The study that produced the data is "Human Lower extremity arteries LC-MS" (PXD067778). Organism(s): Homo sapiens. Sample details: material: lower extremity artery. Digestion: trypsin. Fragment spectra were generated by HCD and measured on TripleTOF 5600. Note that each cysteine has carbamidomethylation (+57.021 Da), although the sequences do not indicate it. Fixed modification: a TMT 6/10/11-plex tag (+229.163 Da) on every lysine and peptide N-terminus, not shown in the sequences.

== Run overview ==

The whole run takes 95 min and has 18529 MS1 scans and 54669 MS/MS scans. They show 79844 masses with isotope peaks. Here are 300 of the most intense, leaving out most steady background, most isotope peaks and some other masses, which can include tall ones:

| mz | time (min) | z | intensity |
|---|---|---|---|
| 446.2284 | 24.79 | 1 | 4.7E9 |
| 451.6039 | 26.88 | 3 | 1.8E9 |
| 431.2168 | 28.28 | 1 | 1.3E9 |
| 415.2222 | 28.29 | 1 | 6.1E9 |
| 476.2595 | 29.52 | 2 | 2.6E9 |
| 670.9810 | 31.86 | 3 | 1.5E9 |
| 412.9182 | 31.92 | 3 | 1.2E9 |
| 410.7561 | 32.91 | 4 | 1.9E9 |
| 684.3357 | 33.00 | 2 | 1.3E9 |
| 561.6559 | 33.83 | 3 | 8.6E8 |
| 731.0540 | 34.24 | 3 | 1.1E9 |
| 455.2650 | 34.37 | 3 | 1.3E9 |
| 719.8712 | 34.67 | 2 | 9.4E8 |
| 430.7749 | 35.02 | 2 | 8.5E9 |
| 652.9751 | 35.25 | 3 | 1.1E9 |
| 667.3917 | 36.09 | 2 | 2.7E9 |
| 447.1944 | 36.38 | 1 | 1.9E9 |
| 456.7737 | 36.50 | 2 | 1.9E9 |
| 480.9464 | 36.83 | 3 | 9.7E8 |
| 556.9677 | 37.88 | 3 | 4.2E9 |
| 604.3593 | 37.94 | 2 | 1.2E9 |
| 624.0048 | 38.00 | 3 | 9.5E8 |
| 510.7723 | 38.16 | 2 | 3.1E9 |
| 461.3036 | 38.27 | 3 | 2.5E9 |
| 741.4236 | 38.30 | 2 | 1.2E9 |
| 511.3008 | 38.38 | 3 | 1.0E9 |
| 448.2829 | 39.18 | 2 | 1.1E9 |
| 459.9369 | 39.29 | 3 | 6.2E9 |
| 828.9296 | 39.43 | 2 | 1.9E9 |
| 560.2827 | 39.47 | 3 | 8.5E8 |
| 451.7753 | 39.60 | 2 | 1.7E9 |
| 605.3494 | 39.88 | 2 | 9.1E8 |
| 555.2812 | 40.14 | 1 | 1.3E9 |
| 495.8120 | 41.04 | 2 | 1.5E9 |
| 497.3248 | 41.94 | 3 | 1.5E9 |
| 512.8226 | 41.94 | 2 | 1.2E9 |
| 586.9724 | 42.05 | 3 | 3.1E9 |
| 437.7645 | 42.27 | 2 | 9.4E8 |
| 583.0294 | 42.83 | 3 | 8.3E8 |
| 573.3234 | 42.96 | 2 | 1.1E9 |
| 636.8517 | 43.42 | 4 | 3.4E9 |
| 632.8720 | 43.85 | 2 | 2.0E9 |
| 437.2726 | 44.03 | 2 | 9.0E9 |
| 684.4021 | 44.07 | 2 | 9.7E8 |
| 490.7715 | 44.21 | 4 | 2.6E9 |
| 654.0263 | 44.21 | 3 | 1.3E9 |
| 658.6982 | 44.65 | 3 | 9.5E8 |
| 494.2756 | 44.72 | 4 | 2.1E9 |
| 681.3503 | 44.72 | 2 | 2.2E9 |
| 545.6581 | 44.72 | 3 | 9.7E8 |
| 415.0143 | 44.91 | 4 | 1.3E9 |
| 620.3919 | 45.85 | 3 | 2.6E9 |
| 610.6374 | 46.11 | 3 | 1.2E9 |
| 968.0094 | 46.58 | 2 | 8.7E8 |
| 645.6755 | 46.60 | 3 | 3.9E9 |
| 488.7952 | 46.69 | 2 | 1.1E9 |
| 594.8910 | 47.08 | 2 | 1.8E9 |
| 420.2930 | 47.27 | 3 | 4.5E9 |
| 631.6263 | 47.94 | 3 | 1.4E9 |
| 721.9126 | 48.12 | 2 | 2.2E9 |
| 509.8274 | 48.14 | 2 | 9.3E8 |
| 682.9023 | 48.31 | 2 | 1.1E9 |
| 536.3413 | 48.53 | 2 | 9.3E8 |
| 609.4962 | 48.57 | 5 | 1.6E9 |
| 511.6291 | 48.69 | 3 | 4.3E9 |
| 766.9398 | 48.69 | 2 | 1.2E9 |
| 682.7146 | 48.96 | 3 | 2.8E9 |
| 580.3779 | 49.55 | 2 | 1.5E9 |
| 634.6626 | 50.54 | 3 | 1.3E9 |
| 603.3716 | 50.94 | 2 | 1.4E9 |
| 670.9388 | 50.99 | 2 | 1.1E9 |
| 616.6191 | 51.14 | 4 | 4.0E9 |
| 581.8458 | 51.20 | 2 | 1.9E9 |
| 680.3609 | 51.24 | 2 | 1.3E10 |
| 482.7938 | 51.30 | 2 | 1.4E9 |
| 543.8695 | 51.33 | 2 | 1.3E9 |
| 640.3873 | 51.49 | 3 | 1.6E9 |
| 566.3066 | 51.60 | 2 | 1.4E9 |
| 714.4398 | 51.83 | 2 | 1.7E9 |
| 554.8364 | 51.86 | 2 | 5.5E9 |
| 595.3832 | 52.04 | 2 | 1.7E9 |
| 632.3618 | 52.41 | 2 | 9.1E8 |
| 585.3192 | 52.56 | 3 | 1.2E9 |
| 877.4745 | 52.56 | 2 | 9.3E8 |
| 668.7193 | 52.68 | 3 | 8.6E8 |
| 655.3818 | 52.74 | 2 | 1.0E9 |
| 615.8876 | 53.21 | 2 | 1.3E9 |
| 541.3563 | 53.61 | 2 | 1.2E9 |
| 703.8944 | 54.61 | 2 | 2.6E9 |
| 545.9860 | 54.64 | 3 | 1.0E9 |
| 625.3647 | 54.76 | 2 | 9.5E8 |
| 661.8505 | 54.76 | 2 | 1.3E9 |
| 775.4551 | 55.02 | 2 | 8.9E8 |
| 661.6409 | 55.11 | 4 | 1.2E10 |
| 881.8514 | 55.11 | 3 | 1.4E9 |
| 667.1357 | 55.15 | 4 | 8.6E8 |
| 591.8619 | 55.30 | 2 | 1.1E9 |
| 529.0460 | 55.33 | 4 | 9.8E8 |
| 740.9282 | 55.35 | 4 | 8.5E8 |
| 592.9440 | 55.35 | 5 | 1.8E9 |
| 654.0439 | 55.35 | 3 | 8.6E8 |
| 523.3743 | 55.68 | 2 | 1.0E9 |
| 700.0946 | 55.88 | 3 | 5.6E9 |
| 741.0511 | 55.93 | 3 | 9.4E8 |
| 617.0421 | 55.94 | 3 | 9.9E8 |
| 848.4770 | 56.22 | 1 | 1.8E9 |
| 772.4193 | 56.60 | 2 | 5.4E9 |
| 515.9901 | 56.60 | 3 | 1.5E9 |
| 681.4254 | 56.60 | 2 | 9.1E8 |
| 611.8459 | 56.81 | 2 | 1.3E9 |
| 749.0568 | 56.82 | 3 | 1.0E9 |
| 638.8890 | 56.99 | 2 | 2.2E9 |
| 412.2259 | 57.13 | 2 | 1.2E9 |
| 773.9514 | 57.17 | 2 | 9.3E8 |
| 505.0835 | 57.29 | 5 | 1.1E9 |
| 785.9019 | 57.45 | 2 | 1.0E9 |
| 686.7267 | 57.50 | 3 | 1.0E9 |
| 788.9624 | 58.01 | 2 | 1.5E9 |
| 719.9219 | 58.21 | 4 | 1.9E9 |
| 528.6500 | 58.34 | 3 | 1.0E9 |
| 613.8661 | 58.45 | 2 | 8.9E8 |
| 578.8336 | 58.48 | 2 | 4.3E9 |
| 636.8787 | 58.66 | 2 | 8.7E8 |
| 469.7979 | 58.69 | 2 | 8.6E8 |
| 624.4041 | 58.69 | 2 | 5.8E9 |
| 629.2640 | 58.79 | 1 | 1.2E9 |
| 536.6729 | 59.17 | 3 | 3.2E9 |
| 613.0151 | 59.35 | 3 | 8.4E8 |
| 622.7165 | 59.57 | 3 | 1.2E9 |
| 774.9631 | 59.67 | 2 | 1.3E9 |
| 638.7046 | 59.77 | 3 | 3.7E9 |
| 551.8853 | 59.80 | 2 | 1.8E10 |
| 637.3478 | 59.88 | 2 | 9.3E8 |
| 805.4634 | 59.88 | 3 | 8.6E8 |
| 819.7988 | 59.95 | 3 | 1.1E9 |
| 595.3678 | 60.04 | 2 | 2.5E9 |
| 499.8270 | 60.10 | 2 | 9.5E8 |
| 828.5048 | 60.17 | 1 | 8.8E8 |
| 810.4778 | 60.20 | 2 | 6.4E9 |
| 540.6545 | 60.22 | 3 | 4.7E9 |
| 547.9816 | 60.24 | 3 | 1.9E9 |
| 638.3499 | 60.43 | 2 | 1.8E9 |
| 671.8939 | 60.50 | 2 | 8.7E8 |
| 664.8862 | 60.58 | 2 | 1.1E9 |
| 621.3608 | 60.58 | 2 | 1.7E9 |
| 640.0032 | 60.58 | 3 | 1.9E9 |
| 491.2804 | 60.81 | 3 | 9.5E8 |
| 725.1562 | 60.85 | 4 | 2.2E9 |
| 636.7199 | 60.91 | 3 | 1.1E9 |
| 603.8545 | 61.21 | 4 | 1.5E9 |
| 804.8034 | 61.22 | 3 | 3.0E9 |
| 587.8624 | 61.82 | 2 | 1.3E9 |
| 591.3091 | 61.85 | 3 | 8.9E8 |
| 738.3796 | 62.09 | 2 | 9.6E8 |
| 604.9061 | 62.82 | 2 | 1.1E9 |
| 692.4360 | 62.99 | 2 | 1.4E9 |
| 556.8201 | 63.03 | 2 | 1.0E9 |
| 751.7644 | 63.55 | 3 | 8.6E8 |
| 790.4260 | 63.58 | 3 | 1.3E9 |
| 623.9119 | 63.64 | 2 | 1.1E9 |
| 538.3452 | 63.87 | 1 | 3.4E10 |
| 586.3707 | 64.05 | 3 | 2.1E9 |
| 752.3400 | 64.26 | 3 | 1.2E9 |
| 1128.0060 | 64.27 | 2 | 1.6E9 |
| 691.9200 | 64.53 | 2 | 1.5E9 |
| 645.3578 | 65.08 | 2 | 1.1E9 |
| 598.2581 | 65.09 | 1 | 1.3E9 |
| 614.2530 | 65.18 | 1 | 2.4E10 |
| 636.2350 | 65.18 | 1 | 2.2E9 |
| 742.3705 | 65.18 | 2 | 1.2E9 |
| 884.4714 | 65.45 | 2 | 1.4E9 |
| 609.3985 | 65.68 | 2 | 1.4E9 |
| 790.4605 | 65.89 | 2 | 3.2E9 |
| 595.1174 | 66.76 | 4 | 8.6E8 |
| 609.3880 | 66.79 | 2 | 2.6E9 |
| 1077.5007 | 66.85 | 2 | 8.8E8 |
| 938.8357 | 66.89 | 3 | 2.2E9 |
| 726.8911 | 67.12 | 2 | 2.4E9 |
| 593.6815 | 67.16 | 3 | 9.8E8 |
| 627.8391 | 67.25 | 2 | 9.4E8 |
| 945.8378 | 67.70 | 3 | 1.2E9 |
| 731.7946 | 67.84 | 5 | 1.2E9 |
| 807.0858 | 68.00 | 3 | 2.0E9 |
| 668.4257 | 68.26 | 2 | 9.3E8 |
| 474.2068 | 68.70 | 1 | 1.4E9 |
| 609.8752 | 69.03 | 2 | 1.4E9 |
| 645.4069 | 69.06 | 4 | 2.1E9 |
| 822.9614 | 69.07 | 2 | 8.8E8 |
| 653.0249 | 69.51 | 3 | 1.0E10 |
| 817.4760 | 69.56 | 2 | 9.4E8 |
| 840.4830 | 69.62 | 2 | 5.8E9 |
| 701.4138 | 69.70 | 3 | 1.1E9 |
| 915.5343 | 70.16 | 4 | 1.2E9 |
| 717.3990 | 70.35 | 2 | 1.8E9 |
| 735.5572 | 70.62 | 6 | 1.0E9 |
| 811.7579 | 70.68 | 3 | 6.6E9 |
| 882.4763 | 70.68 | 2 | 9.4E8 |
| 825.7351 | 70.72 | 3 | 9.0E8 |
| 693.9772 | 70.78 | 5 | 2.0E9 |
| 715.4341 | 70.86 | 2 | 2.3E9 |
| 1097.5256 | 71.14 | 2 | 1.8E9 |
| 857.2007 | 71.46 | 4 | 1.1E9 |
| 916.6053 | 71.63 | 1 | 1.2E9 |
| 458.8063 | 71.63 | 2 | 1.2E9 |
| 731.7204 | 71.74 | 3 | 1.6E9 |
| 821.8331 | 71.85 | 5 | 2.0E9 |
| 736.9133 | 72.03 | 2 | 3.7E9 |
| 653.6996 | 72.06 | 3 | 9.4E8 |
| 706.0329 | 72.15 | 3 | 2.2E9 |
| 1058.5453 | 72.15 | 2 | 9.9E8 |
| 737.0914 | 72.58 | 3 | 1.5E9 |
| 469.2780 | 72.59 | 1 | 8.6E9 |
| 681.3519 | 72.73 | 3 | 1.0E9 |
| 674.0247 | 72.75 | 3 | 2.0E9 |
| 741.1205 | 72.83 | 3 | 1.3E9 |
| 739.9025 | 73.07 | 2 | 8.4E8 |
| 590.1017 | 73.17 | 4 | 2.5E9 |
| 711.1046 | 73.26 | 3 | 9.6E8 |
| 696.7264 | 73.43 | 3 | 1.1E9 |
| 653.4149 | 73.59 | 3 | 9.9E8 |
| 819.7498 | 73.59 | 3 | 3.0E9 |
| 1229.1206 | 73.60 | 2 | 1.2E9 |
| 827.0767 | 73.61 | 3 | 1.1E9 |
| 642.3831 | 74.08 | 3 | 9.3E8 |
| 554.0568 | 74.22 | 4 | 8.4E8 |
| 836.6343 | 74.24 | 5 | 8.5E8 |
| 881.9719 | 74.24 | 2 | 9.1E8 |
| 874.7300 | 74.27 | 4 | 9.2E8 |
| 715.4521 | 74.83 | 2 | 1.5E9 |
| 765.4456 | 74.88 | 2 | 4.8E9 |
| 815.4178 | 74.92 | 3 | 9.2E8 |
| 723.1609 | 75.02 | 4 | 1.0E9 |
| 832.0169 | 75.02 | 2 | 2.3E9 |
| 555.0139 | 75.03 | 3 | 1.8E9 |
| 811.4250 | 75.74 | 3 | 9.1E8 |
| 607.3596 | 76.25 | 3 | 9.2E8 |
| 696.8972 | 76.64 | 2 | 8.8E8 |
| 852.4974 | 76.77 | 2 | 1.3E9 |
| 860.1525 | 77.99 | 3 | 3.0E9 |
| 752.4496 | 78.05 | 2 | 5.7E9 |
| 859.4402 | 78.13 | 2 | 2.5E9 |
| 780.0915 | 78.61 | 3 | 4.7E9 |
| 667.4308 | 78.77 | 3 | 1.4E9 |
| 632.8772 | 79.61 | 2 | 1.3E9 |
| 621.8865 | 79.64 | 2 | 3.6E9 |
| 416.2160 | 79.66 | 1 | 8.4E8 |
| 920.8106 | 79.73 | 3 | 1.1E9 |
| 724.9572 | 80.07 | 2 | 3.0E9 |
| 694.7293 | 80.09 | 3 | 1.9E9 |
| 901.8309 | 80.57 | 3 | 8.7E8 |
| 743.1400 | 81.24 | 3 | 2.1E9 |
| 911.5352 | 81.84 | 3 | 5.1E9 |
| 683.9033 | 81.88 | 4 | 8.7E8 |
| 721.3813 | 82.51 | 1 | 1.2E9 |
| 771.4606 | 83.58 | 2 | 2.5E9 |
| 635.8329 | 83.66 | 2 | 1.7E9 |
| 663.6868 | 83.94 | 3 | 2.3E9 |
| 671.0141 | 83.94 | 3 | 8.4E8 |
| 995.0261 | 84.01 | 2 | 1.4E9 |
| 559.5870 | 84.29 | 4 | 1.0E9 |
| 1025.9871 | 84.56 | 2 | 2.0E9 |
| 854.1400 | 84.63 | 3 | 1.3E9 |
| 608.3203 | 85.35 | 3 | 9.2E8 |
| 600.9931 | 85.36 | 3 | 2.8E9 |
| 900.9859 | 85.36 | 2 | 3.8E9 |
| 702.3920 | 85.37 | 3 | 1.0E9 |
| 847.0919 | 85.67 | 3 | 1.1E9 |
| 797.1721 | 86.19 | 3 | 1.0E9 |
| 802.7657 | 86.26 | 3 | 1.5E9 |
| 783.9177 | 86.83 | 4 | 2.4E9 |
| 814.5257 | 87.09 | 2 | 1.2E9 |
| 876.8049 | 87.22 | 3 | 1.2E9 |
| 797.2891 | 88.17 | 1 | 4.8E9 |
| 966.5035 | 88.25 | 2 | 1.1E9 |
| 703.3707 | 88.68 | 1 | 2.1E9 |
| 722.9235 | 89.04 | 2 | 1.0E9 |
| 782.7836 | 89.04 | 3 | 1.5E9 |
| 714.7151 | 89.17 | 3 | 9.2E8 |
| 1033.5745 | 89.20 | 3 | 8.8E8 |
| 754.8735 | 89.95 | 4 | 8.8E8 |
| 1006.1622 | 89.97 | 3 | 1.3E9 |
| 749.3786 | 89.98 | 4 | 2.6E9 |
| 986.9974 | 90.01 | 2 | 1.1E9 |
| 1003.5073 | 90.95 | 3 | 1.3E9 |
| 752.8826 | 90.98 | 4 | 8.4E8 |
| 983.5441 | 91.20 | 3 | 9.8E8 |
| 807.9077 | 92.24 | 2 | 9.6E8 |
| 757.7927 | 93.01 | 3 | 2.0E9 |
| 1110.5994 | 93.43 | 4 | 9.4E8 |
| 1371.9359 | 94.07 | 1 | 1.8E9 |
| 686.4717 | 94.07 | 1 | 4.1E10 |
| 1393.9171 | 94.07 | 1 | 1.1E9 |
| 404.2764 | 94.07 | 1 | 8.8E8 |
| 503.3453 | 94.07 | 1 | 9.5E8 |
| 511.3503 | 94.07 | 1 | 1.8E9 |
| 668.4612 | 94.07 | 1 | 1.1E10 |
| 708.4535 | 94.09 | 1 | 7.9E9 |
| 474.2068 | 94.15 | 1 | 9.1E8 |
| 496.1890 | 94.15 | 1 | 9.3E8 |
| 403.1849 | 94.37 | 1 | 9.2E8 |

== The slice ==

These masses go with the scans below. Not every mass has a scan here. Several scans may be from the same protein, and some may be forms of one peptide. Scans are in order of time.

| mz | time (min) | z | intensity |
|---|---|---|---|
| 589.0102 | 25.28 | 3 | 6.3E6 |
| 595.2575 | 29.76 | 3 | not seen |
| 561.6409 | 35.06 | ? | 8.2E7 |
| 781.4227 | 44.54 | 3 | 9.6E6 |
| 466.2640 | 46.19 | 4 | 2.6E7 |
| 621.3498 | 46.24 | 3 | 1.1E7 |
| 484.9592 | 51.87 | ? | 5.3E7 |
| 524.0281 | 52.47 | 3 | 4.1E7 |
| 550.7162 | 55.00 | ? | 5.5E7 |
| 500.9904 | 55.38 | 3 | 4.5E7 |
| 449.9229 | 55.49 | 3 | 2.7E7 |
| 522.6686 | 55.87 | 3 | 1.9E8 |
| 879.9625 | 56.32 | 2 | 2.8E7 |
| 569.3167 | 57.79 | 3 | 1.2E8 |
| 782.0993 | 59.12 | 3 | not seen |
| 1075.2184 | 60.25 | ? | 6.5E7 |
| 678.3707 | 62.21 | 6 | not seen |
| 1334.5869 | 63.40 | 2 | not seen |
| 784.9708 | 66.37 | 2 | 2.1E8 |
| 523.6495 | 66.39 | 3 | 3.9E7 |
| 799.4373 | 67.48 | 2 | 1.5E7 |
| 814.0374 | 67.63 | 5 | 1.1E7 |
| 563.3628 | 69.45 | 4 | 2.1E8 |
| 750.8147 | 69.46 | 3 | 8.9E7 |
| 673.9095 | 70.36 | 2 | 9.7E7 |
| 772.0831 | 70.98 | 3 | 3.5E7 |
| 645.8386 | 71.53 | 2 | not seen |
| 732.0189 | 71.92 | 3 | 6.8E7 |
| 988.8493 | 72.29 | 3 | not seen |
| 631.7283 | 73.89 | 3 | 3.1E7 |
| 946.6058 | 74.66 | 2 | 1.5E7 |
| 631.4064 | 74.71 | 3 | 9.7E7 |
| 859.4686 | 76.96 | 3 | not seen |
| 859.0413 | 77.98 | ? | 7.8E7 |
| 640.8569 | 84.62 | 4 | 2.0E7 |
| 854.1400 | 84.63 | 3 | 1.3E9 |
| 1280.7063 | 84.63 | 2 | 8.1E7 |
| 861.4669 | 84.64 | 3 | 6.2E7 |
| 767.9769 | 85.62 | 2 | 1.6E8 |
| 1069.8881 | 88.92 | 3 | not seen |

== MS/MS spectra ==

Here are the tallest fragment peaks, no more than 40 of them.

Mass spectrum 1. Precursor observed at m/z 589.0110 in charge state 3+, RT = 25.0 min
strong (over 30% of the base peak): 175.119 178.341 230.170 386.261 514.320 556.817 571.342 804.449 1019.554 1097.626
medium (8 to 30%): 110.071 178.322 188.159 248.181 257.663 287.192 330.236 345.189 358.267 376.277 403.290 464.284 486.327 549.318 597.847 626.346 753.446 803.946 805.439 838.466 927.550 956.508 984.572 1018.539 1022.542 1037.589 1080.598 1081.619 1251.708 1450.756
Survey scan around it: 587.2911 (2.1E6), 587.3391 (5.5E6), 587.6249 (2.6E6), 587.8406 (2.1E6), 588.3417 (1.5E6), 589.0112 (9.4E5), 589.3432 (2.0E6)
Match: GVQGPP(+15.99)GPAGKP(+15.99)GR (medium, 75%)
Protein: Collagen alpha-1(V) chain (COL5A1, P20908), if the peptide is right
Matched peaks: {"y1+": 175.119, "cleaved tag": 230.170, "b1+": 287.192, "y3+": 345.189, "a2+": 358.267, "b2+": 386.261, "y7++": 464.284, "a3+": 486.327, "b3+": 514.320, "y9++": 549.318, "b4+": 571.342, "y10++": 597.847, "int P(+15.99)GPAGK": 753.446, "b7+": 838.466, "y7+": 927.550, "y8+": 984.572, "y9-NH3+": 1080.598, "y9+": 1097.626, "y11+": 1251.708}

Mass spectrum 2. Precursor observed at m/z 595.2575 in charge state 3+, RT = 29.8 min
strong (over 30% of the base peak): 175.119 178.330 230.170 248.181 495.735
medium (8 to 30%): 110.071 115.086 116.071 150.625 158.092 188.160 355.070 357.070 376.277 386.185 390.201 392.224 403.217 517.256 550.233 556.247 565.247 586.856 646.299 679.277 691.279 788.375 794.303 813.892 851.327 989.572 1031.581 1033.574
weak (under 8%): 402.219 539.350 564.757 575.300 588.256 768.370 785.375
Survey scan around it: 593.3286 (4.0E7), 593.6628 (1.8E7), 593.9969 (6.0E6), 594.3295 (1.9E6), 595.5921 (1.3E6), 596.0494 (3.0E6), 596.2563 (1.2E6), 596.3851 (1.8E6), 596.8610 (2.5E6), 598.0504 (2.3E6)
Match: CCEDGMRENPMR (high, 99%)
Protein: Complement C3 (C3, P01024)
Matched peaks: {"y1-NH3+": 158.092, "y1+": 175.119, "cleaved tag": 230.170, "y3-NH3+": 386.185, "b1+": 390.201, "y3+": 403.217, "y8++": 495.735, "y4+": 517.256, "b2+": 550.233, "y5+": 646.299, "b3+": 679.277, "b9++": 691.279, "y6-NH3+": 785.375, "b4+": 794.303, "b5+": 851.327}

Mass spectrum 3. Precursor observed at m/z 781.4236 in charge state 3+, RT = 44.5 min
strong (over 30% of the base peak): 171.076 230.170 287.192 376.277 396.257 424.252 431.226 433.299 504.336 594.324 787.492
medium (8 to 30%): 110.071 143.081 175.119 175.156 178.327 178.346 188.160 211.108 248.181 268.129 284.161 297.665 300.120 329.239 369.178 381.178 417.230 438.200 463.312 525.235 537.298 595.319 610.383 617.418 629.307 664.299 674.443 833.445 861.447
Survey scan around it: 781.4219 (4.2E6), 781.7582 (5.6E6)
Match: GHP(+15.99)GPP(+15.99)GPP(+15.99)GEQGLP(+15.99)GLAGK (medium, 65%)
Protein: Collagen alpha-1(V) chain (COL5A1, P20908), if the peptide is right
Matched peaks: {"H immonium": 110.071, "int P(+15.99)G-CO": 143.081, "int P(+15.99)G": 171.076, "int PP(+15.99)": 211.108, "cleaved tag": 230.170, "int P(+15.99)GP": 268.129, "int GLP(+15.99)": 284.161, "b1+": 287.192, "b4++": 297.665, "int P(+15.99)GE": 300.120, "y1+": 376.277, "int P(+15.99)GPP(+15.99)": 381.178, "a2+": 396.257, "b2+": 424.252, "b7++": 431.226, "y2+": 433.299, "int P(+15.99)GPP(+15.99)G": 438.200, "y3+": 504.336, "int PP(+15.99)GEQ": 525.235, "b3+": 537.298, "b4+": 594.324, "y4+": 617.418, "b11++": 629.307, "y5+": 674.443, "y6+": 787.492, "a7+": 833.445, "b7+": 861.447}

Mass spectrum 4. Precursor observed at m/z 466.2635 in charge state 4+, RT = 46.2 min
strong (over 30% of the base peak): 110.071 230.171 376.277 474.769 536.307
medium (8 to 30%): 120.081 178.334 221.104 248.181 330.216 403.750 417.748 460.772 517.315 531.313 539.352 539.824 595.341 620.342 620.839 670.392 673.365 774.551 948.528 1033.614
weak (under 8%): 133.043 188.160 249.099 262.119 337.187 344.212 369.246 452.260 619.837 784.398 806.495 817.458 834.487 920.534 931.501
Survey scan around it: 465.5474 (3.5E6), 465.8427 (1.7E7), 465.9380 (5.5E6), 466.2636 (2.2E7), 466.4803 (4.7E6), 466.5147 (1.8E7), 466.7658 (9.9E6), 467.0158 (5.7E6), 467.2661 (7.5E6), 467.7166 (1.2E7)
Match: RLGMFNIQHCK (high, 99%)
Protein: Alpha-1-antitrypsin (SERPINA1, P01009)
Matched peaks: {"H immonium": 110.071, "F immonium": 120.081, "C(cam) immonium": 133.043, "cleaved tag": 230.171, "int FN": 262.119, "y3++": 337.187, "b4++": 344.212, "y1+": 376.277, "b5++": 417.748, "b6++": 474.769, "b7++": 531.313, "y2+": 536.307, "b3-NH3+": 539.352, "b8++": 595.341, "b4-NH3+": 670.392, "y3+": 673.365, "y4-NH3+": 784.398, "a5+": 806.495, "b5-NH3+": 817.458, "b5+": 834.487, "a6+": 920.534, "b6-NH3+": 931.501, "b6+": 948.528}

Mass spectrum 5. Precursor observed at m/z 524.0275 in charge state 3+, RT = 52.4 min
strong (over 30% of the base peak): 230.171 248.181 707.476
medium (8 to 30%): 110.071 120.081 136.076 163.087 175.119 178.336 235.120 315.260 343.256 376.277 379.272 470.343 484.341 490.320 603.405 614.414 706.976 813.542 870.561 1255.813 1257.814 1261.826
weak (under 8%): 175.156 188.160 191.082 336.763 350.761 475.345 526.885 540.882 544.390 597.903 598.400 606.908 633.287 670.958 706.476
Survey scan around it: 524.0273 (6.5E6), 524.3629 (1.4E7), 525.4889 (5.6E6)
Match: LKGPLLNK (high, 99%)
Protein: Complement C3 (C3, P01024)
Matched peaks: {"cleaved tag": 230.171, "a1+": 315.260, "b1+": 343.256, "b2++": 350.761, "y1+": 376.277, "b3++": 379.272, "b5++": 484.341, "y2+": 490.320, "b6++": 540.882, "b7++": 597.903, "b7++ M+1": 598.400, "y3+": 603.405, "y7++": 614.414, "y5+": 813.542, "y6+": 870.561}

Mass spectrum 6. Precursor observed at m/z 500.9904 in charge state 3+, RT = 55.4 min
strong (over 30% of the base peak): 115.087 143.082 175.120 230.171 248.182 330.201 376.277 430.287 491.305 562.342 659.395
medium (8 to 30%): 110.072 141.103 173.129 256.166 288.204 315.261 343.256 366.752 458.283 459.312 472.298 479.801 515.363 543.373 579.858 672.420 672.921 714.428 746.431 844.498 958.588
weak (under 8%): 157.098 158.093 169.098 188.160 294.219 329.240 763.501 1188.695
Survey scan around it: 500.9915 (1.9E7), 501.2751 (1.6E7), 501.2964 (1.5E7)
Match: ISLPESLKR (high, 98%)
Protein: Complement C3 (C3, P01024)
Matched peaks: {"y1-NH3+": 158.093, "y1+": 175.120, "cleaved tag": 230.171, "a1+": 315.261, "b1+": 343.256, "y4++": 366.752, "b2+": 430.287, "y6++": 479.801, "b3+": 543.373, "y8++": 579.858, "y6+": 958.588}

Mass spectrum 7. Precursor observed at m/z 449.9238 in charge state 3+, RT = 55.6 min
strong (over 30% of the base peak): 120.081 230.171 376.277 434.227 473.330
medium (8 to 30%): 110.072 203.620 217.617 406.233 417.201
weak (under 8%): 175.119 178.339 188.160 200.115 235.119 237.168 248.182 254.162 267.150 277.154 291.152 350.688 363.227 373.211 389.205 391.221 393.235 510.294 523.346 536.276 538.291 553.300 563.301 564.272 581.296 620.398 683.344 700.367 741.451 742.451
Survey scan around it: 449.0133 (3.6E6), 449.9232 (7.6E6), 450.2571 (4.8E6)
Match: GM(+15.99)PGQTGPK picked at isotope +1 (very low, 25%)
Protein: Collagen alpha-1(V) chain (COL5A1, P20908), if the peptide is right
Matched peaks: {"cleaved tag": 230.171, "y2++": 237.168, "y1+": 376.277, "a2+": 406.233, "b2+": 434.227, "y2+": 473.330, "y5-H2O+": 741.451, "y5-H2O+ M+1": 742.451}

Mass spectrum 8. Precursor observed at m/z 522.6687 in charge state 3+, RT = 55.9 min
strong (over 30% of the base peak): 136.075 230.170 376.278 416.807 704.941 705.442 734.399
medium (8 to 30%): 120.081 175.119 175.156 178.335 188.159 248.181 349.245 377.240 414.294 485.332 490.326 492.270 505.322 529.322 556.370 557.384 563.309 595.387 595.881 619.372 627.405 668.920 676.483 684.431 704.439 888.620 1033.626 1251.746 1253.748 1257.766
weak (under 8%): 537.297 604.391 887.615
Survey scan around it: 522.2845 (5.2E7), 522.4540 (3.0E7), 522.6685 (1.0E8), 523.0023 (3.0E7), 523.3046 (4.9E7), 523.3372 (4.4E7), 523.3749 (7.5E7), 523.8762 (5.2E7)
Match: FLEDVKK (high, 99%)
Protein: Alpha-1-antitrypsin (SERPINA1, P01009)
Matched peaks: {"F immonium": 120.081, "cleaved tag": 230.170, "a1+": 349.245, "y1+": 376.278, "b1+": 377.240, "y3++": 416.807, "b2+": 490.326, "y6++": 595.387, "b3+": 619.372, "b4+": 734.399}

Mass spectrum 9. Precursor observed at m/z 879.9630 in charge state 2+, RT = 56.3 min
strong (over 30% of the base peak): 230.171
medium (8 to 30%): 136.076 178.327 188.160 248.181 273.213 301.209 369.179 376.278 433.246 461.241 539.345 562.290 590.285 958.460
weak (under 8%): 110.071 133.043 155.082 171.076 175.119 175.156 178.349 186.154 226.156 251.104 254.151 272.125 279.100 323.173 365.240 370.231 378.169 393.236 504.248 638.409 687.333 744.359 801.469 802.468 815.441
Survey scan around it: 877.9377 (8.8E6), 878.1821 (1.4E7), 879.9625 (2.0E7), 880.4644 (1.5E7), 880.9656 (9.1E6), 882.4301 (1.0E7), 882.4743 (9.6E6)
Match: ACEPGVDYVYK (high, 99%)
Protein: Complement C3 (C3, P01024)
Matched peaks: {"C(cam) immonium": 133.043, "Y immonium": 136.076, "int PG": 155.082, "cleaved tag": 230.171, "int DY-CO": 251.104, "int PGV": 254.151, "int GVD": 272.125, "a1+": 273.213, "int DY": 279.100, "b1+": 301.209, "int PGVD": 369.179, "y1+": 376.278, "int VDY": 378.169, "a2+": 433.246, "b2+": 461.241, "y2+": 539.345, "a3+": 562.290, "b3+": 590.285, "y3+": 638.409, "b4+": 687.333, "b5+": 744.359, "y4+": 801.469, "b7+": 958.460}

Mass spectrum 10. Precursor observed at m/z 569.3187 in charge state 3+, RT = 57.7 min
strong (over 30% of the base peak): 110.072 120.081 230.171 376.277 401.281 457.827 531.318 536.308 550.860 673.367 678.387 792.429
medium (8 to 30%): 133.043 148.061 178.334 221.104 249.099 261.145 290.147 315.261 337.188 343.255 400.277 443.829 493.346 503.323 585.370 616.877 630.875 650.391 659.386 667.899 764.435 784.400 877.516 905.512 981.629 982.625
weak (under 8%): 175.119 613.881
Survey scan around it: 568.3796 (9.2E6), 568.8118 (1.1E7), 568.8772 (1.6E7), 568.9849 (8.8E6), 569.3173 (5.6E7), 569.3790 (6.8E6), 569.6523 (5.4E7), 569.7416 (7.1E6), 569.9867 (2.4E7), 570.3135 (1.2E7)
Against scan 4, this peptide measures about 156.09 Da lighter. Recurring here: that scan's y1+, y2+, y3+ and y3++. Moved by the same mass: that scan's b5+ to 678.387 (b4+ here), b6+ to 792.429 (b5+ here).
Match: LGMFNIQHCK (fairly high, 90%)
Protein: Alpha-1-antitrypsin (SERPINA1, P01009)
Matched peaks: {"H immonium": 110.072, "F immonium": 120.081, "C(cam) immonium": 133.043, "cleaved tag": 230.171, "a1+": 315.261, "y3++": 337.188, "b1+": 343.255, "y1+": 376.277, "b2+": 400.277, "a3+": 503.323, "b3+": 531.318, "y2+": 536.308, "a4+": 650.391, "y3+": 673.367, "b4+": 678.387, "a5+": 764.435, "y4-NH3+": 784.400, "b5+": 792.429, "a6+": 877.516, "b6+": 905.512}

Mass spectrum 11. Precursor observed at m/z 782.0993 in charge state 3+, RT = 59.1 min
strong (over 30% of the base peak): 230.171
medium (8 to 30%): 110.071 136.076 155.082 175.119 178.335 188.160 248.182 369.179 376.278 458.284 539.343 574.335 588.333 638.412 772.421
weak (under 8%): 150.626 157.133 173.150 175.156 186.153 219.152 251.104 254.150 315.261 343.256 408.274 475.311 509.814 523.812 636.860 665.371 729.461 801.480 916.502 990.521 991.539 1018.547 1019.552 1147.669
Against scan 9, the neutral mass is about 585.36 Da heavier. The peaks in common include that scan's y1+, y2+, y3+ and y4+.
Match: LDKACEPGVDYVYK (high, 99%)
Protein: Complement C3 (C3, P01024)
Matched peaks: {"Y immonium": 136.076, "cleaved tag": 230.171, "int PGV": 254.150, "a1+": 315.261, "b1+": 343.256, "int PGVD": 369.179, "y1+": 376.278, "b3++": 408.274, "b2+": 458.284, "b5++": 523.812, "y2+": 539.343, "b6++": 588.333, "b7++": 636.860, "y3+": 638.412, "b8++": 665.371, "b10++": 772.421, "y4+": 801.480, "y5+": 916.502}

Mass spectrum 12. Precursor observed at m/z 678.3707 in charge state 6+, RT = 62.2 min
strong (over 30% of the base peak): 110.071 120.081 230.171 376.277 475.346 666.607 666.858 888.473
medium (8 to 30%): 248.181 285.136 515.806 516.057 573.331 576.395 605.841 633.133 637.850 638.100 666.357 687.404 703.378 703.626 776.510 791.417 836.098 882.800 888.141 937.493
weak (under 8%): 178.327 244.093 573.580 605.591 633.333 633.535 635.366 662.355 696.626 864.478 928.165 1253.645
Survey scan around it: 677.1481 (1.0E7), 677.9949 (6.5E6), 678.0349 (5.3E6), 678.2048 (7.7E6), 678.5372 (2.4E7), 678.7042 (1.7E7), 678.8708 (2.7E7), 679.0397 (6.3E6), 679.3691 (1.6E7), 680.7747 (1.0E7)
Match: GKWERPFEVKDTEEEDFHVDQVTTVK (fairly high, 90%)
Protein: Alpha-1-antitrypsin (SERPINA1, P01009)
Matched peaks: {"H immonium": 110.071, "F immonium": 120.081, "cleaved tag": 230.171, "int DQ": 244.093, "int FH": 285.136, "y1+": 376.277, "y2+": 475.346, "y3+": 576.395, "b11+++": 687.404, "y5+": 776.510, "b16+++": 888.473, "b17+++": 937.493}

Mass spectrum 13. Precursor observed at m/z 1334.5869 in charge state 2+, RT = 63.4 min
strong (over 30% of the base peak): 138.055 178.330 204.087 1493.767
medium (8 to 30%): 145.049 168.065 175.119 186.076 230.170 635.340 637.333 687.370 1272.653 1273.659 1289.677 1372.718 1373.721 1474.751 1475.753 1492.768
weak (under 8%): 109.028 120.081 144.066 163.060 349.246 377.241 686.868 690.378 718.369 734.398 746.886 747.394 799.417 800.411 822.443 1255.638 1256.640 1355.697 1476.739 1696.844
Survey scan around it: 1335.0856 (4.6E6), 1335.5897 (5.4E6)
Match: FN(+1378.48)GSVSFFR (fairly high, 90%)
Protein: Microfibril-associated glycoprotein 4 (MFAP4, P55083)
Matched peaks: {"F immonium": 120.081, "ox HexNAc fragment": 138.055, "ox HexNAc fragment": 144.066, "ox HexNAc-2H2O": 168.065, "y1+": 175.119, "ox HexNAc-H2O": 186.076, "ox HexNAc": 204.087, "cleaved tag": 230.170, "a1+": 349.246, "b1+": 377.241, "b4+": 635.340, "b5+": 734.398, "Y1++": 746.886, "Y1++ M+1": 747.394, "y7+": 799.417, "Y0+": 1289.677, "Y1+": 1492.768}

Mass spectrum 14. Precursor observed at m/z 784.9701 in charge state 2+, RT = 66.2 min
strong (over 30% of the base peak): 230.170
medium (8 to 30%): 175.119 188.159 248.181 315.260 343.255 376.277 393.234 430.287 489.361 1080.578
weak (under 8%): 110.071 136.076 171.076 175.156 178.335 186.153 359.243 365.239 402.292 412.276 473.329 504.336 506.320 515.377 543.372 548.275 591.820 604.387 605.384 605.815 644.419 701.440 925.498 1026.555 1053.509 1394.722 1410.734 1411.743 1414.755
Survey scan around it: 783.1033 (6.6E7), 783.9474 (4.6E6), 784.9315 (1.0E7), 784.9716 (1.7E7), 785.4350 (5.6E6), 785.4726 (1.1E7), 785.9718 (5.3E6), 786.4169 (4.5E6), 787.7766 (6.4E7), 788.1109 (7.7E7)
Match: LSITGTYDLK (high, 99%)
Protein: Alpha-1-antitrypsin (SERPINA1, P01009)
Matched peaks: {"Y immonium": 136.076, "cleaved tag": 230.170, "a1+": 315.260, "b1+": 343.255, "y1+": 376.277, "a2+": 402.292, "b2-H2O+": 412.276, "b2+": 430.287, "y2+": 489.361, "a3+": 515.377, "b3+": 543.372, "y3+": 604.387, "b4+": 644.419, "b5+": 701.440, "b8+": 1080.578}

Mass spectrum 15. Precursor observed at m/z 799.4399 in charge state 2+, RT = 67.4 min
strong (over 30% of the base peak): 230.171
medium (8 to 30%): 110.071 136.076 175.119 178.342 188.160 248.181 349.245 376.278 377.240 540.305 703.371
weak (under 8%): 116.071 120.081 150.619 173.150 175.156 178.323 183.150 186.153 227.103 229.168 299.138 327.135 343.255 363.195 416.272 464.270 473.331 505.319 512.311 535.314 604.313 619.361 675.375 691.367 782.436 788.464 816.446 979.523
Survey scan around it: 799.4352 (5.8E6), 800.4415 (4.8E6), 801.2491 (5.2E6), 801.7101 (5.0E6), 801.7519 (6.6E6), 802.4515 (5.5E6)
Match: FYYIYNEK (high, 99%)
Protein: Complement C3 (C3, P01024)
Matched peaks: {"F immonium": 120.081, "Y immonium": 136.076, "cleaved tag": 230.171, "a1+": 349.245, "y1+": 376.278, "b1+": 377.240, "y2+": 505.319, "a2+": 512.311, "b2+": 540.305, "y3+": 619.361, "a3+": 675.375, "b3+": 703.371, "y4+": 782.436, "b4+": 816.446, "b5+": 979.523}

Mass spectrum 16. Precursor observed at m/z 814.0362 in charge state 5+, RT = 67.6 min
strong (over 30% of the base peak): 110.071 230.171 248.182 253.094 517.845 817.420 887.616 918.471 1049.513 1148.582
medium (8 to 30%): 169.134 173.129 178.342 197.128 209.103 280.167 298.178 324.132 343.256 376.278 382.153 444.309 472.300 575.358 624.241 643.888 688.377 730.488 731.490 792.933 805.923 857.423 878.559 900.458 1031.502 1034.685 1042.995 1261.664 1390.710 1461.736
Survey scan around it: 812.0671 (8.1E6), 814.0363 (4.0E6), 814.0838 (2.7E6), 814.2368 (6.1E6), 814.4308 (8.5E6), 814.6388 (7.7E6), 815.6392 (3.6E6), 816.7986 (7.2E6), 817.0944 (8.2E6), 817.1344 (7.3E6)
Match: LESEETMVLEAHDAQGDVPVTVTVHDFPGKK (high, 99%)
Protein: Complement C3 (C3, P01024)
Matched peaks: {"H immonium": 110.071, "int VP-CO": 169.134, "int VP": 197.128, "int AH": 209.103, "cleaved tag": 230.171, "int HD": 253.094, "int PVT-H2O": 280.167, "int PVT": 298.178, "int AHD": 324.132, "b1+": 343.256, "y1+": 376.278, "y4++": 444.309, "b2+": 472.300, "y5++": 517.845, "y6++": 575.358, "y7++": 643.888, "b4+": 688.377, "b5+": 817.420, "b13++": 857.423, "y4+": 887.616, "b6-H2O+": 900.458, "b6+": 918.471, "b7-H2O+": 1031.502, "y5+": 1034.685, "b17++": 1042.995, "b7+": 1049.513, "b8+": 1148.582, "b9+": 1261.664, "b10+": 1390.710, "b11+": 1461.736}

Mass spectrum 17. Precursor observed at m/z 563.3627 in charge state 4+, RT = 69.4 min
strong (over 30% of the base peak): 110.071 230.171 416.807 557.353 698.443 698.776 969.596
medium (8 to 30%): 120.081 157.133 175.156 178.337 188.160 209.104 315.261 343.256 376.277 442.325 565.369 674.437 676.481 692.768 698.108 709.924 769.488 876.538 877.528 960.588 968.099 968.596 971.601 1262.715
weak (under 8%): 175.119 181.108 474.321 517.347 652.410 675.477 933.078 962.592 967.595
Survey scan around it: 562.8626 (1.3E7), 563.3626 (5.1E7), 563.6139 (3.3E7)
Match: LVDKFLEDVKK (high, 99%)
Protein: Alpha-1-antitrypsin (SERPINA1, P01009)
Matched peaks: {"F immonium": 120.081, "cleaved tag": 230.171, "a1+": 315.261, "b1+": 343.256, "y1+": 376.277, "y3++": 416.807, "b2+": 442.325, "y4++": 474.321, "b3+": 557.353, "y8+++": 565.369, "b7++": 652.410, "b8++": 709.924}

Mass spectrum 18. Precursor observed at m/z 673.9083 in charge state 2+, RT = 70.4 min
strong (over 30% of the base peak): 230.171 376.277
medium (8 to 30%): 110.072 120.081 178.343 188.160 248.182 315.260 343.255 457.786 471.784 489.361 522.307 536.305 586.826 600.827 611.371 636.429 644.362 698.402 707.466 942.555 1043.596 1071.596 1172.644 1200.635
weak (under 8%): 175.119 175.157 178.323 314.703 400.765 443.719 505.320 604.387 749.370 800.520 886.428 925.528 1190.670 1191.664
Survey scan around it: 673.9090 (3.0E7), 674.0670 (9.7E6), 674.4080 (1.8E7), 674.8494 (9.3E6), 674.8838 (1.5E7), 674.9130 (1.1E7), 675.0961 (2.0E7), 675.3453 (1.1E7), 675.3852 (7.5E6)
Match: IWDVVEK (high, 99%)
Protein: Complement C3 (C3, P01024)
Matched peaks: {"cleaved tag": 230.171, "a1+": 315.260, "b1+": 343.255, "y1+": 376.277, "y2+": 505.320, "y3+": 604.387, "b3+": 644.362}
Looks chimeric with: RIESLNEEIAFLK [z=3] - y2+ 489.361, y3+ 636.429, y4+ 707.466, b6+ 942.555, b7+ 1071.596

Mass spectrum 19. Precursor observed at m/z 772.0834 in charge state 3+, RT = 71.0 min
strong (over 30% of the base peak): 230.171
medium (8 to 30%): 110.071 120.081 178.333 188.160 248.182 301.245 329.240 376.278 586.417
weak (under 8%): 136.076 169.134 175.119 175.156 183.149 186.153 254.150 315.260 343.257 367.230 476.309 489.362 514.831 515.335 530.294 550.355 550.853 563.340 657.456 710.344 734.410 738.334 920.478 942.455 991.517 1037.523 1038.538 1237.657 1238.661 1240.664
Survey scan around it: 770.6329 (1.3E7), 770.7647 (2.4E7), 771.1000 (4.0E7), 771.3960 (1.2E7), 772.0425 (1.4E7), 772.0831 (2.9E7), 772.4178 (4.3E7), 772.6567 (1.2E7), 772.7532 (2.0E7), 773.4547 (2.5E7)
Match: VFSNGADLSGVTEEAPLK with a sodium ion in place of a proton (+21.982 Da); the site is not settled (fairly high, 90%)
Protein: Alpha-1-antitrypsin (SERPINA1, P01009)
Matched peaks: {"F immonium": 120.081, "cleaved tag": 230.171, "a1+": 301.245, "b1+": 329.240, "y1+": 376.278, "b2+": 476.309, "y2+": 489.362, "b3+": 563.340, "y3+": 586.417, "y4+": 657.456, "b5+": 734.410, "b7+": 920.478}

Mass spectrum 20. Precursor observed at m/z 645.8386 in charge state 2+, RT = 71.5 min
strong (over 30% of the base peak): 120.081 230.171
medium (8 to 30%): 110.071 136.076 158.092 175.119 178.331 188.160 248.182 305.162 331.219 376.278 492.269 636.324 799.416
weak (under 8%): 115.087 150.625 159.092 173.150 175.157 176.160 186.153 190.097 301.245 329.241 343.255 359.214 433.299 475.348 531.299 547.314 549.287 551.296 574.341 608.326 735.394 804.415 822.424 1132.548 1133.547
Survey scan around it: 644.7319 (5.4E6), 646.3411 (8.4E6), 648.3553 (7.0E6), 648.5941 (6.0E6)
Match: FN(+0.98)GSVSFFR (high, 98%)
Protein: Microfibril-associated glycoprotein 4 (MFAP4, P55083)
Matched peaks: {"F immonium": 120.081, "y1-NH3+": 158.092, "y1+": 175.119, "cleaved tag": 230.171, "y2-NH3+": 305.162, "b2+": 492.269, "b3+": 549.287, "a4+": 608.326, "b4+": 636.324, "b5+": 735.394, "y7+": 799.416, "b6-H2O+": 804.415, "b6+": 822.424}

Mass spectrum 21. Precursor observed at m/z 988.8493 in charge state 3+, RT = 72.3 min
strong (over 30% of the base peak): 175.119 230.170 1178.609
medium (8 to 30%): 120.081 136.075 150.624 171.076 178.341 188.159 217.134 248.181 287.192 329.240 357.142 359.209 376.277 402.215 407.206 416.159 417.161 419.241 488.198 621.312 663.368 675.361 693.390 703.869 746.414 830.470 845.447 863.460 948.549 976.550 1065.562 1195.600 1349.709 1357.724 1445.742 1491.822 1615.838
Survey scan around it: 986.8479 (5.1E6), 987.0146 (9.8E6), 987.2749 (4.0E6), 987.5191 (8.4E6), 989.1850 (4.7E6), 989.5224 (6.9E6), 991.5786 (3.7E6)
Match: GPP(+15.99)GRP(+15.99)GLP(+15.99)GADGLP(+15.99)GPP(+15.99)GTMLMLPFR (very low, 35%)
Protein: Collagen alpha-1(V) chain (COL5A1, P20908) (or a close relative), if the peptide is right
Matched peaks: {"F immonium": 120.081, "int P(+15.99)G": 171.076, "y1+": 175.119, "cleaved tag": 230.170, "b1+": 287.192, "int P(+15.99)GAD": 357.142, "y3-NH3+": 402.215, "y3+": 419.241, "y5+": 663.368, "b12++": 675.361, "b5-NH3+": 693.390, "b13++": 703.869, "b16++": 845.447, "b7-NH3+": 863.460, "b8-NH3+": 976.550, "y9+": 1065.562, "y10+": 1178.609, "b12+": 1349.709, "y13+": 1445.742, "y15+": 1615.838}

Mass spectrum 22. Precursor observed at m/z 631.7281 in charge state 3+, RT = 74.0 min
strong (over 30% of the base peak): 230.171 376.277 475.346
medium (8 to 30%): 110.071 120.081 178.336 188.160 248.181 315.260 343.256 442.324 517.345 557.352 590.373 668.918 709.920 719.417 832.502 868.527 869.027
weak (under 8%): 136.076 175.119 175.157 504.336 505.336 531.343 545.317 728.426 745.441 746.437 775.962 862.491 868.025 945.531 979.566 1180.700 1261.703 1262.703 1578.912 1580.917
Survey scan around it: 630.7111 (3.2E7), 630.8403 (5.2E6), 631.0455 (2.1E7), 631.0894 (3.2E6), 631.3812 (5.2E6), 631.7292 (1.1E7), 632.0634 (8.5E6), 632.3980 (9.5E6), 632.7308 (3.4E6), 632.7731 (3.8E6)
Relative to scan 17, this peptide measures about 357.26 Da lighter. Shared peaks include scan 17's b1+, b2+, b3+, b8++ and y1+.
Match: LVDKFLEDVK (high, 99%)
Protein: Alpha-1-antitrypsin (SERPINA1, P01009)
Matched peaks: {"F immonium": 120.081, "cleaved tag": 230.171, "a1+": 315.260, "b1+": 343.256, "y1+": 376.277, "b2+": 442.324, "y2+": 475.346, "int KF": 505.336, "b5++": 531.343, "b3+": 557.352, "y3+": 590.373, "y7++": 668.918, "b8++": 709.920, "y4+": 719.417, "y9++": 775.962, "y5+": 832.502, "y6+": 979.566}

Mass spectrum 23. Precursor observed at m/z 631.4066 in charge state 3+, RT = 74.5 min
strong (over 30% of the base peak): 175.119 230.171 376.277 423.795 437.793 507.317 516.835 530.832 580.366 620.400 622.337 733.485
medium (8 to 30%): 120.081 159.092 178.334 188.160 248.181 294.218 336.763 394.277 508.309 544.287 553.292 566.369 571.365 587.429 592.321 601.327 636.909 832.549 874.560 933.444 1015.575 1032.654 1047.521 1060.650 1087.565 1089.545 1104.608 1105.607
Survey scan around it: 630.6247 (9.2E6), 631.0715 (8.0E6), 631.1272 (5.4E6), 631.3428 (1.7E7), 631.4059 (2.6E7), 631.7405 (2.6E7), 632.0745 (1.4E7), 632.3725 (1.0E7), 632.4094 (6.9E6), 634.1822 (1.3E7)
Match: KLSSWVLLMK (high, 99%)
Protein: Alpha-1-antitrypsin (SERPINA1, P01009)
Matched peaks: {"W immonium": 159.092, "cleaved tag": 230.171, "b1++": 294.218, "y1+": 376.277, "b3++": 394.277, "b4++": 437.793, "y2+": 507.317, "b5++": 530.832, "b6-H2O++": 571.365, "b6++": 580.366, "b1+": 587.429, "y3+": 620.400, "b7++": 636.909, "y4+": 733.485, "y5+": 832.549, "b5+": 1060.650}

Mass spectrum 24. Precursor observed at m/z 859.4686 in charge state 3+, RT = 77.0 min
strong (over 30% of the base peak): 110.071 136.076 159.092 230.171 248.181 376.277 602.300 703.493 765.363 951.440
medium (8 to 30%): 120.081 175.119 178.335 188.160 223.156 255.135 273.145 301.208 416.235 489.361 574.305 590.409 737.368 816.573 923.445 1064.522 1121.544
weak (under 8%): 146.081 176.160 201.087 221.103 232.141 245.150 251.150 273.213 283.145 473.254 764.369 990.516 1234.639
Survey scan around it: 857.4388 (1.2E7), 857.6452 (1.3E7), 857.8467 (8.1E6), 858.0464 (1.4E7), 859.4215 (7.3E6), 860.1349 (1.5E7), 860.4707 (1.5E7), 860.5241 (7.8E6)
Match: ADGEYWLGLQNM(+15.99)HLLTLK (high, 99%)
Protein: Microfibril-associated glycoprotein 4 (MFAP4, P55083)
Matched peaks: {"H immonium": 110.071, "Y immonium": 136.076, "W immonium": 159.092, "int HL-CO": 223.156, "cleaved tag": 230.171, "int HL": 251.150, "a1+": 273.213, "b1+": 301.208, "y1+": 376.277, "b2+": 416.235, "b3+": 473.254, "y2+": 489.361, "a4+": 574.305, "y3+": 590.409, "b4+": 602.300, "y4+": 703.493, "a5+": 737.368, "b5+": 765.363, "y5+": 816.573, "a6+": 923.445, "b6+": 951.440, "b7+": 1064.522, "b8+": 1121.544, "b9+": 1234.639}

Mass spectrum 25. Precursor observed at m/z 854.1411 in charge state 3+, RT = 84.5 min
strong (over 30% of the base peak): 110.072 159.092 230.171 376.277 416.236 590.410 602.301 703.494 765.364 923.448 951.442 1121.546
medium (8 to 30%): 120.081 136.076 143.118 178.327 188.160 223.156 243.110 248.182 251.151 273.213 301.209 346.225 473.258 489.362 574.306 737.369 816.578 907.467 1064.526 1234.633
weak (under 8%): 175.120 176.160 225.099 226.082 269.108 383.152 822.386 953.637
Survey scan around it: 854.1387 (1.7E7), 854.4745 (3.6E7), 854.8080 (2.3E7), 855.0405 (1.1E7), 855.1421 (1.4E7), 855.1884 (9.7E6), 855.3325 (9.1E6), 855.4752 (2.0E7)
Compared with scan 24, this peptide measures about 15.98 Da lighter. The peaks in common include that scan's b7+, b8+, b9+, y1+, y2+, y3+, y4+ and y5+.
Match: ADGEYWLGLQNMHLLTLK (high, 99%)
Protein: Microfibril-associated glycoprotein 4 (MFAP4, P55083)
Matched peaks: {"H immonium": 110.072, "Y immonium": 136.076, "W immonium": 159.092, "int HL-CO": 223.156, "cleaved tag": 230.171, "int QN": 243.110, "int HL": 251.151, "int MH": 269.108, "a1+": 273.213, "b1+": 301.209, "y1+": 376.277, "int NMH": 383.152, "b2+": 416.236, "b3+": 473.258, "y2+": 489.362, "a4+": 574.306, "y3+": 590.410, "b4+": 602.301, "y4+": 703.494, "a5+": 737.369, "b5+": 765.364, "y5+": 816.578, "a6+": 923.448, "b6+": 951.442, "y6+": 953.637, "b7+": 1064.526, "b8+": 1121.546, "b9+": 1234.633}

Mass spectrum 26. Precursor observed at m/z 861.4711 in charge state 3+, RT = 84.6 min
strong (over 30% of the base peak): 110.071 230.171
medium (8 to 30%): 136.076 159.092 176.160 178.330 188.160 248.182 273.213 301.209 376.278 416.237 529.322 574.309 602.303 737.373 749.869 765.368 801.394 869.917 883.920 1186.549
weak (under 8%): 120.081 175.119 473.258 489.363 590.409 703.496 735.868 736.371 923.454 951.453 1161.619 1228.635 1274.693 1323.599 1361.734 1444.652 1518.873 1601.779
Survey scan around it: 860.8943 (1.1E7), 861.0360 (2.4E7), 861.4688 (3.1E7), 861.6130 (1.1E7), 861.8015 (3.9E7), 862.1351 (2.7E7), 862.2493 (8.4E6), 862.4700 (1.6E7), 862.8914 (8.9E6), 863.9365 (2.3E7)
Match: no reliable match

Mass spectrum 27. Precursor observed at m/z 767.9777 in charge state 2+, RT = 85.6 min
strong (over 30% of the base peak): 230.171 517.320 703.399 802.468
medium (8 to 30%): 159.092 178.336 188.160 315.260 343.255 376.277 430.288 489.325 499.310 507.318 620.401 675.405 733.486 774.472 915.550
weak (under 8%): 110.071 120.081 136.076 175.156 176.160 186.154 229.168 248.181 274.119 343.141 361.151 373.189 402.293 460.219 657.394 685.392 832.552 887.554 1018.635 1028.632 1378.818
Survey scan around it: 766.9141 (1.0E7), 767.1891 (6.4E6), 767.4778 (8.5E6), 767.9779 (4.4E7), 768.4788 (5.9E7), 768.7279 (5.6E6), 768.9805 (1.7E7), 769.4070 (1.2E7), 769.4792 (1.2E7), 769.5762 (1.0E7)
Against scan 23, this peptide measures about 357.26 Da lighter. The peaks in common include scan 23's y1+, y2+, y3+, y4+ and y5+. Moved by the same mass: that scan's b5+ to 703.399 (b4+ here).
Match: LSSWVLLMK (high, 99%)
Protein: Alpha-1-antitrypsin (SERPINA1, P01009)
Matched peaks: {"W immonium": 159.092, "cleaved tag": 230.171, "int SW": 274.119, "a1+": 315.260, "int SSW-H2O": 343.141, "b1+": 343.255, "int SSW": 361.151, "int SWV": 373.189, "y1+": 376.277, "a2+": 402.293, "b2+": 430.288, "int SSWV": 460.219, "a3+": 489.325, "b3-H2O+": 499.310, "y2+": 507.318, "b3+": 517.320, "y3+": 620.401, "a4+": 675.405, "b4-H2O+": 685.392, "b4+": 703.399, "y4+": 733.486, "a5+": 774.472, "b5+": 802.468, "y5+": 832.552, "a6+": 887.554, "b6+": 915.550, "y6+": 1018.635, "b7+": 1028.632}

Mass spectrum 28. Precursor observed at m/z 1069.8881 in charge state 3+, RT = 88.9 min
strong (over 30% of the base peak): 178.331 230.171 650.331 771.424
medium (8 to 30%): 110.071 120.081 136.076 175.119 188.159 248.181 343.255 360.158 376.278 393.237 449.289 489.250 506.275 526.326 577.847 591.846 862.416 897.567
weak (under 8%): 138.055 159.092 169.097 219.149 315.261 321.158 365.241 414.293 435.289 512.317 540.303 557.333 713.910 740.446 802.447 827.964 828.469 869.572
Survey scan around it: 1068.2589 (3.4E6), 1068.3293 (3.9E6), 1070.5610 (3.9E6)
Match: YFKPGMPFDLMVFVTNPDGSPAYR (high, 99%)
Protein: Complement C3 (C3, P01024)
Matched peaks: {"F immonium": 120.081, "Y immonium": 136.076, "int PA": 169.097, "y1+": 175.119, "cleaved tag": 230.171, "y2-NH3+": 321.158, "int PFD": 360.158, "a1+": 365.241, "b1+": 393.237, "b3++": 449.289, "y4-NH3+": 489.250, "y4+": 506.275, "a2+": 512.317, "b5++": 526.326, "b2+": 540.303, "b6++": 591.846, "y6+": 650.331, "b8++": 713.910, "b9++": 771.424, "b10++": 827.964, "b10++ M+1": 828.469, "y8+": 862.416, "a3+": 869.572, "b3+": 897.567}

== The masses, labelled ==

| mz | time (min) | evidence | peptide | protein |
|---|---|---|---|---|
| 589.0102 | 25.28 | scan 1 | GVQGPP(+15.99)GPAGKP(+15.99)GR (uncertain) | COL5A1, if the peptide is right |
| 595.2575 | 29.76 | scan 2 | CCEDGMRENPMR | C3 |
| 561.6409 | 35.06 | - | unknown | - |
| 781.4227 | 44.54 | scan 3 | GHP(+15.99)GPP(+15.99)GPP(+15.99)GEQGLP(+15.99)GLAGK (uncertain) | COL5A1, if the peptide is right |
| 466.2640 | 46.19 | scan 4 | RLGMFNIQHCK | SERPINA1 |
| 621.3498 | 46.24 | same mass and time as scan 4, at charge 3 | RLGMFNIQHCK | SERPINA1 |
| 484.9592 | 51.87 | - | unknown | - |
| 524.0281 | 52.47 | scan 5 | LKGPLLNK | C3 |
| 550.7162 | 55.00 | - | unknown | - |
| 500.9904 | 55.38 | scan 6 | ISLPESLKR | C3 |
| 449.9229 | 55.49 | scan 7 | GM(+15.99)PGQTGPK picked at isotope +1 (only a guess) | COL5A1, if the peptide is right |
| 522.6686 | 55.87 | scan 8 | FLEDVKK | SERPINA1 |
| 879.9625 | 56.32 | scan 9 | ACEPGVDYVYK | C3 |
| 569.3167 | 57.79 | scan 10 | LGMFNIQHCK | SERPINA1 |
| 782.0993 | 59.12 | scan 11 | LDKACEPGVDYVYK | C3 |
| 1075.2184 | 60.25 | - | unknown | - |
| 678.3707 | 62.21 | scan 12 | GKWERPFEVKDTEEEDFHVDQVTTVK | SERPINA1 |
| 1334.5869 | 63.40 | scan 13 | FN(+1378.48)GSVSFFR | MFAP4 |
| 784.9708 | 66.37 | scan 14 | LSITGTYDLK | SERPINA1 |
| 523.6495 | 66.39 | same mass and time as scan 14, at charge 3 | LSITGTYDLK | SERPINA1 |
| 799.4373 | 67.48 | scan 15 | FYYIYNEK | C3 |
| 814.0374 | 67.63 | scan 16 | LESEETMVLEAHDAQGDVPVTVTVHDFPGKK | C3 |
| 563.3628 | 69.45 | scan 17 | LVDKFLEDVKK | SERPINA1 |
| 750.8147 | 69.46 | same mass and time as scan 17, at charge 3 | LVDKFLEDVKK | SERPINA1 |
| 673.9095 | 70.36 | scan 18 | IWDVVEK | C3 |
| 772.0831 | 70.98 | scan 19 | VFSNGADLSGVTEEAPLK with a sodium ion in place of a proton (+21.982 Da) (unlocalised) | SERPINA1 |
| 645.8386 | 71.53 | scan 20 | FN(+0.98)GSVSFFR | MFAP4 |
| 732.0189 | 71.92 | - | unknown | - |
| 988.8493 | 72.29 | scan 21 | GPP(+15.99)GRP(+15.99)GLP(+15.99)GADGLP(+15.99)GPP(+15.99)GTMLMLPFR (only a guess) | COL5A1 (or a close relative), if the peptide is right |
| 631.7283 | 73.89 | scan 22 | LVDKFLEDVK | SERPINA1 |
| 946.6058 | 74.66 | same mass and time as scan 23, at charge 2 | KLSSWVLLMK | SERPINA1 |
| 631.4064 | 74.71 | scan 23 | KLSSWVLLMK | SERPINA1 |
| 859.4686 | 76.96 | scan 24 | ADGEYWLGLQNM(+15.99)HLLTLK | MFAP4 |
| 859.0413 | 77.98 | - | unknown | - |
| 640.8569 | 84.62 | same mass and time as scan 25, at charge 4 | ADGEYWLGLQNMHLLTLK | MFAP4 |
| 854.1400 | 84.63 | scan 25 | ADGEYWLGLQNMHLLTLK | MFAP4 |
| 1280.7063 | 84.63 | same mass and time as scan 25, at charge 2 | ADGEYWLGLQNMHLLTLK | MFAP4 |
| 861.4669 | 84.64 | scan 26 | unknown | - |
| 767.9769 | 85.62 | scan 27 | LSSWVLLMK | SERPINA1 |
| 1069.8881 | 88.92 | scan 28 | YFKPGMPFDLMVFVTNPDGSPAYR | C3 |

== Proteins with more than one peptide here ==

- Scans 2, 5, 6, 9, 11, 15, 16, 18 and 28: 9 peptides of Complement C3 (C3, P01024). These scans cover residues 36-66, 242-249, 282-290, 363-386, 616-622, 693-704, 1202-1209 and 1533-1546 of its 1663 residues.
- Scans 4, 8, 10, 12, 14, 17, 19, 22, 23 and 27: 10 peptides of Alpha-1-antitrypsin (SERPINA1, P01009). These scans cover residues 150-160, 216-241, 247-267, 315-324 and 335-352 of its 418 residues.
- Scans 13, 20, 24 and 25: 2 peptides of Microfibril-associated glycoprotein 4 (MFAP4, P55083). These scans cover residues 86-94 and 106-123 of its 255 residues.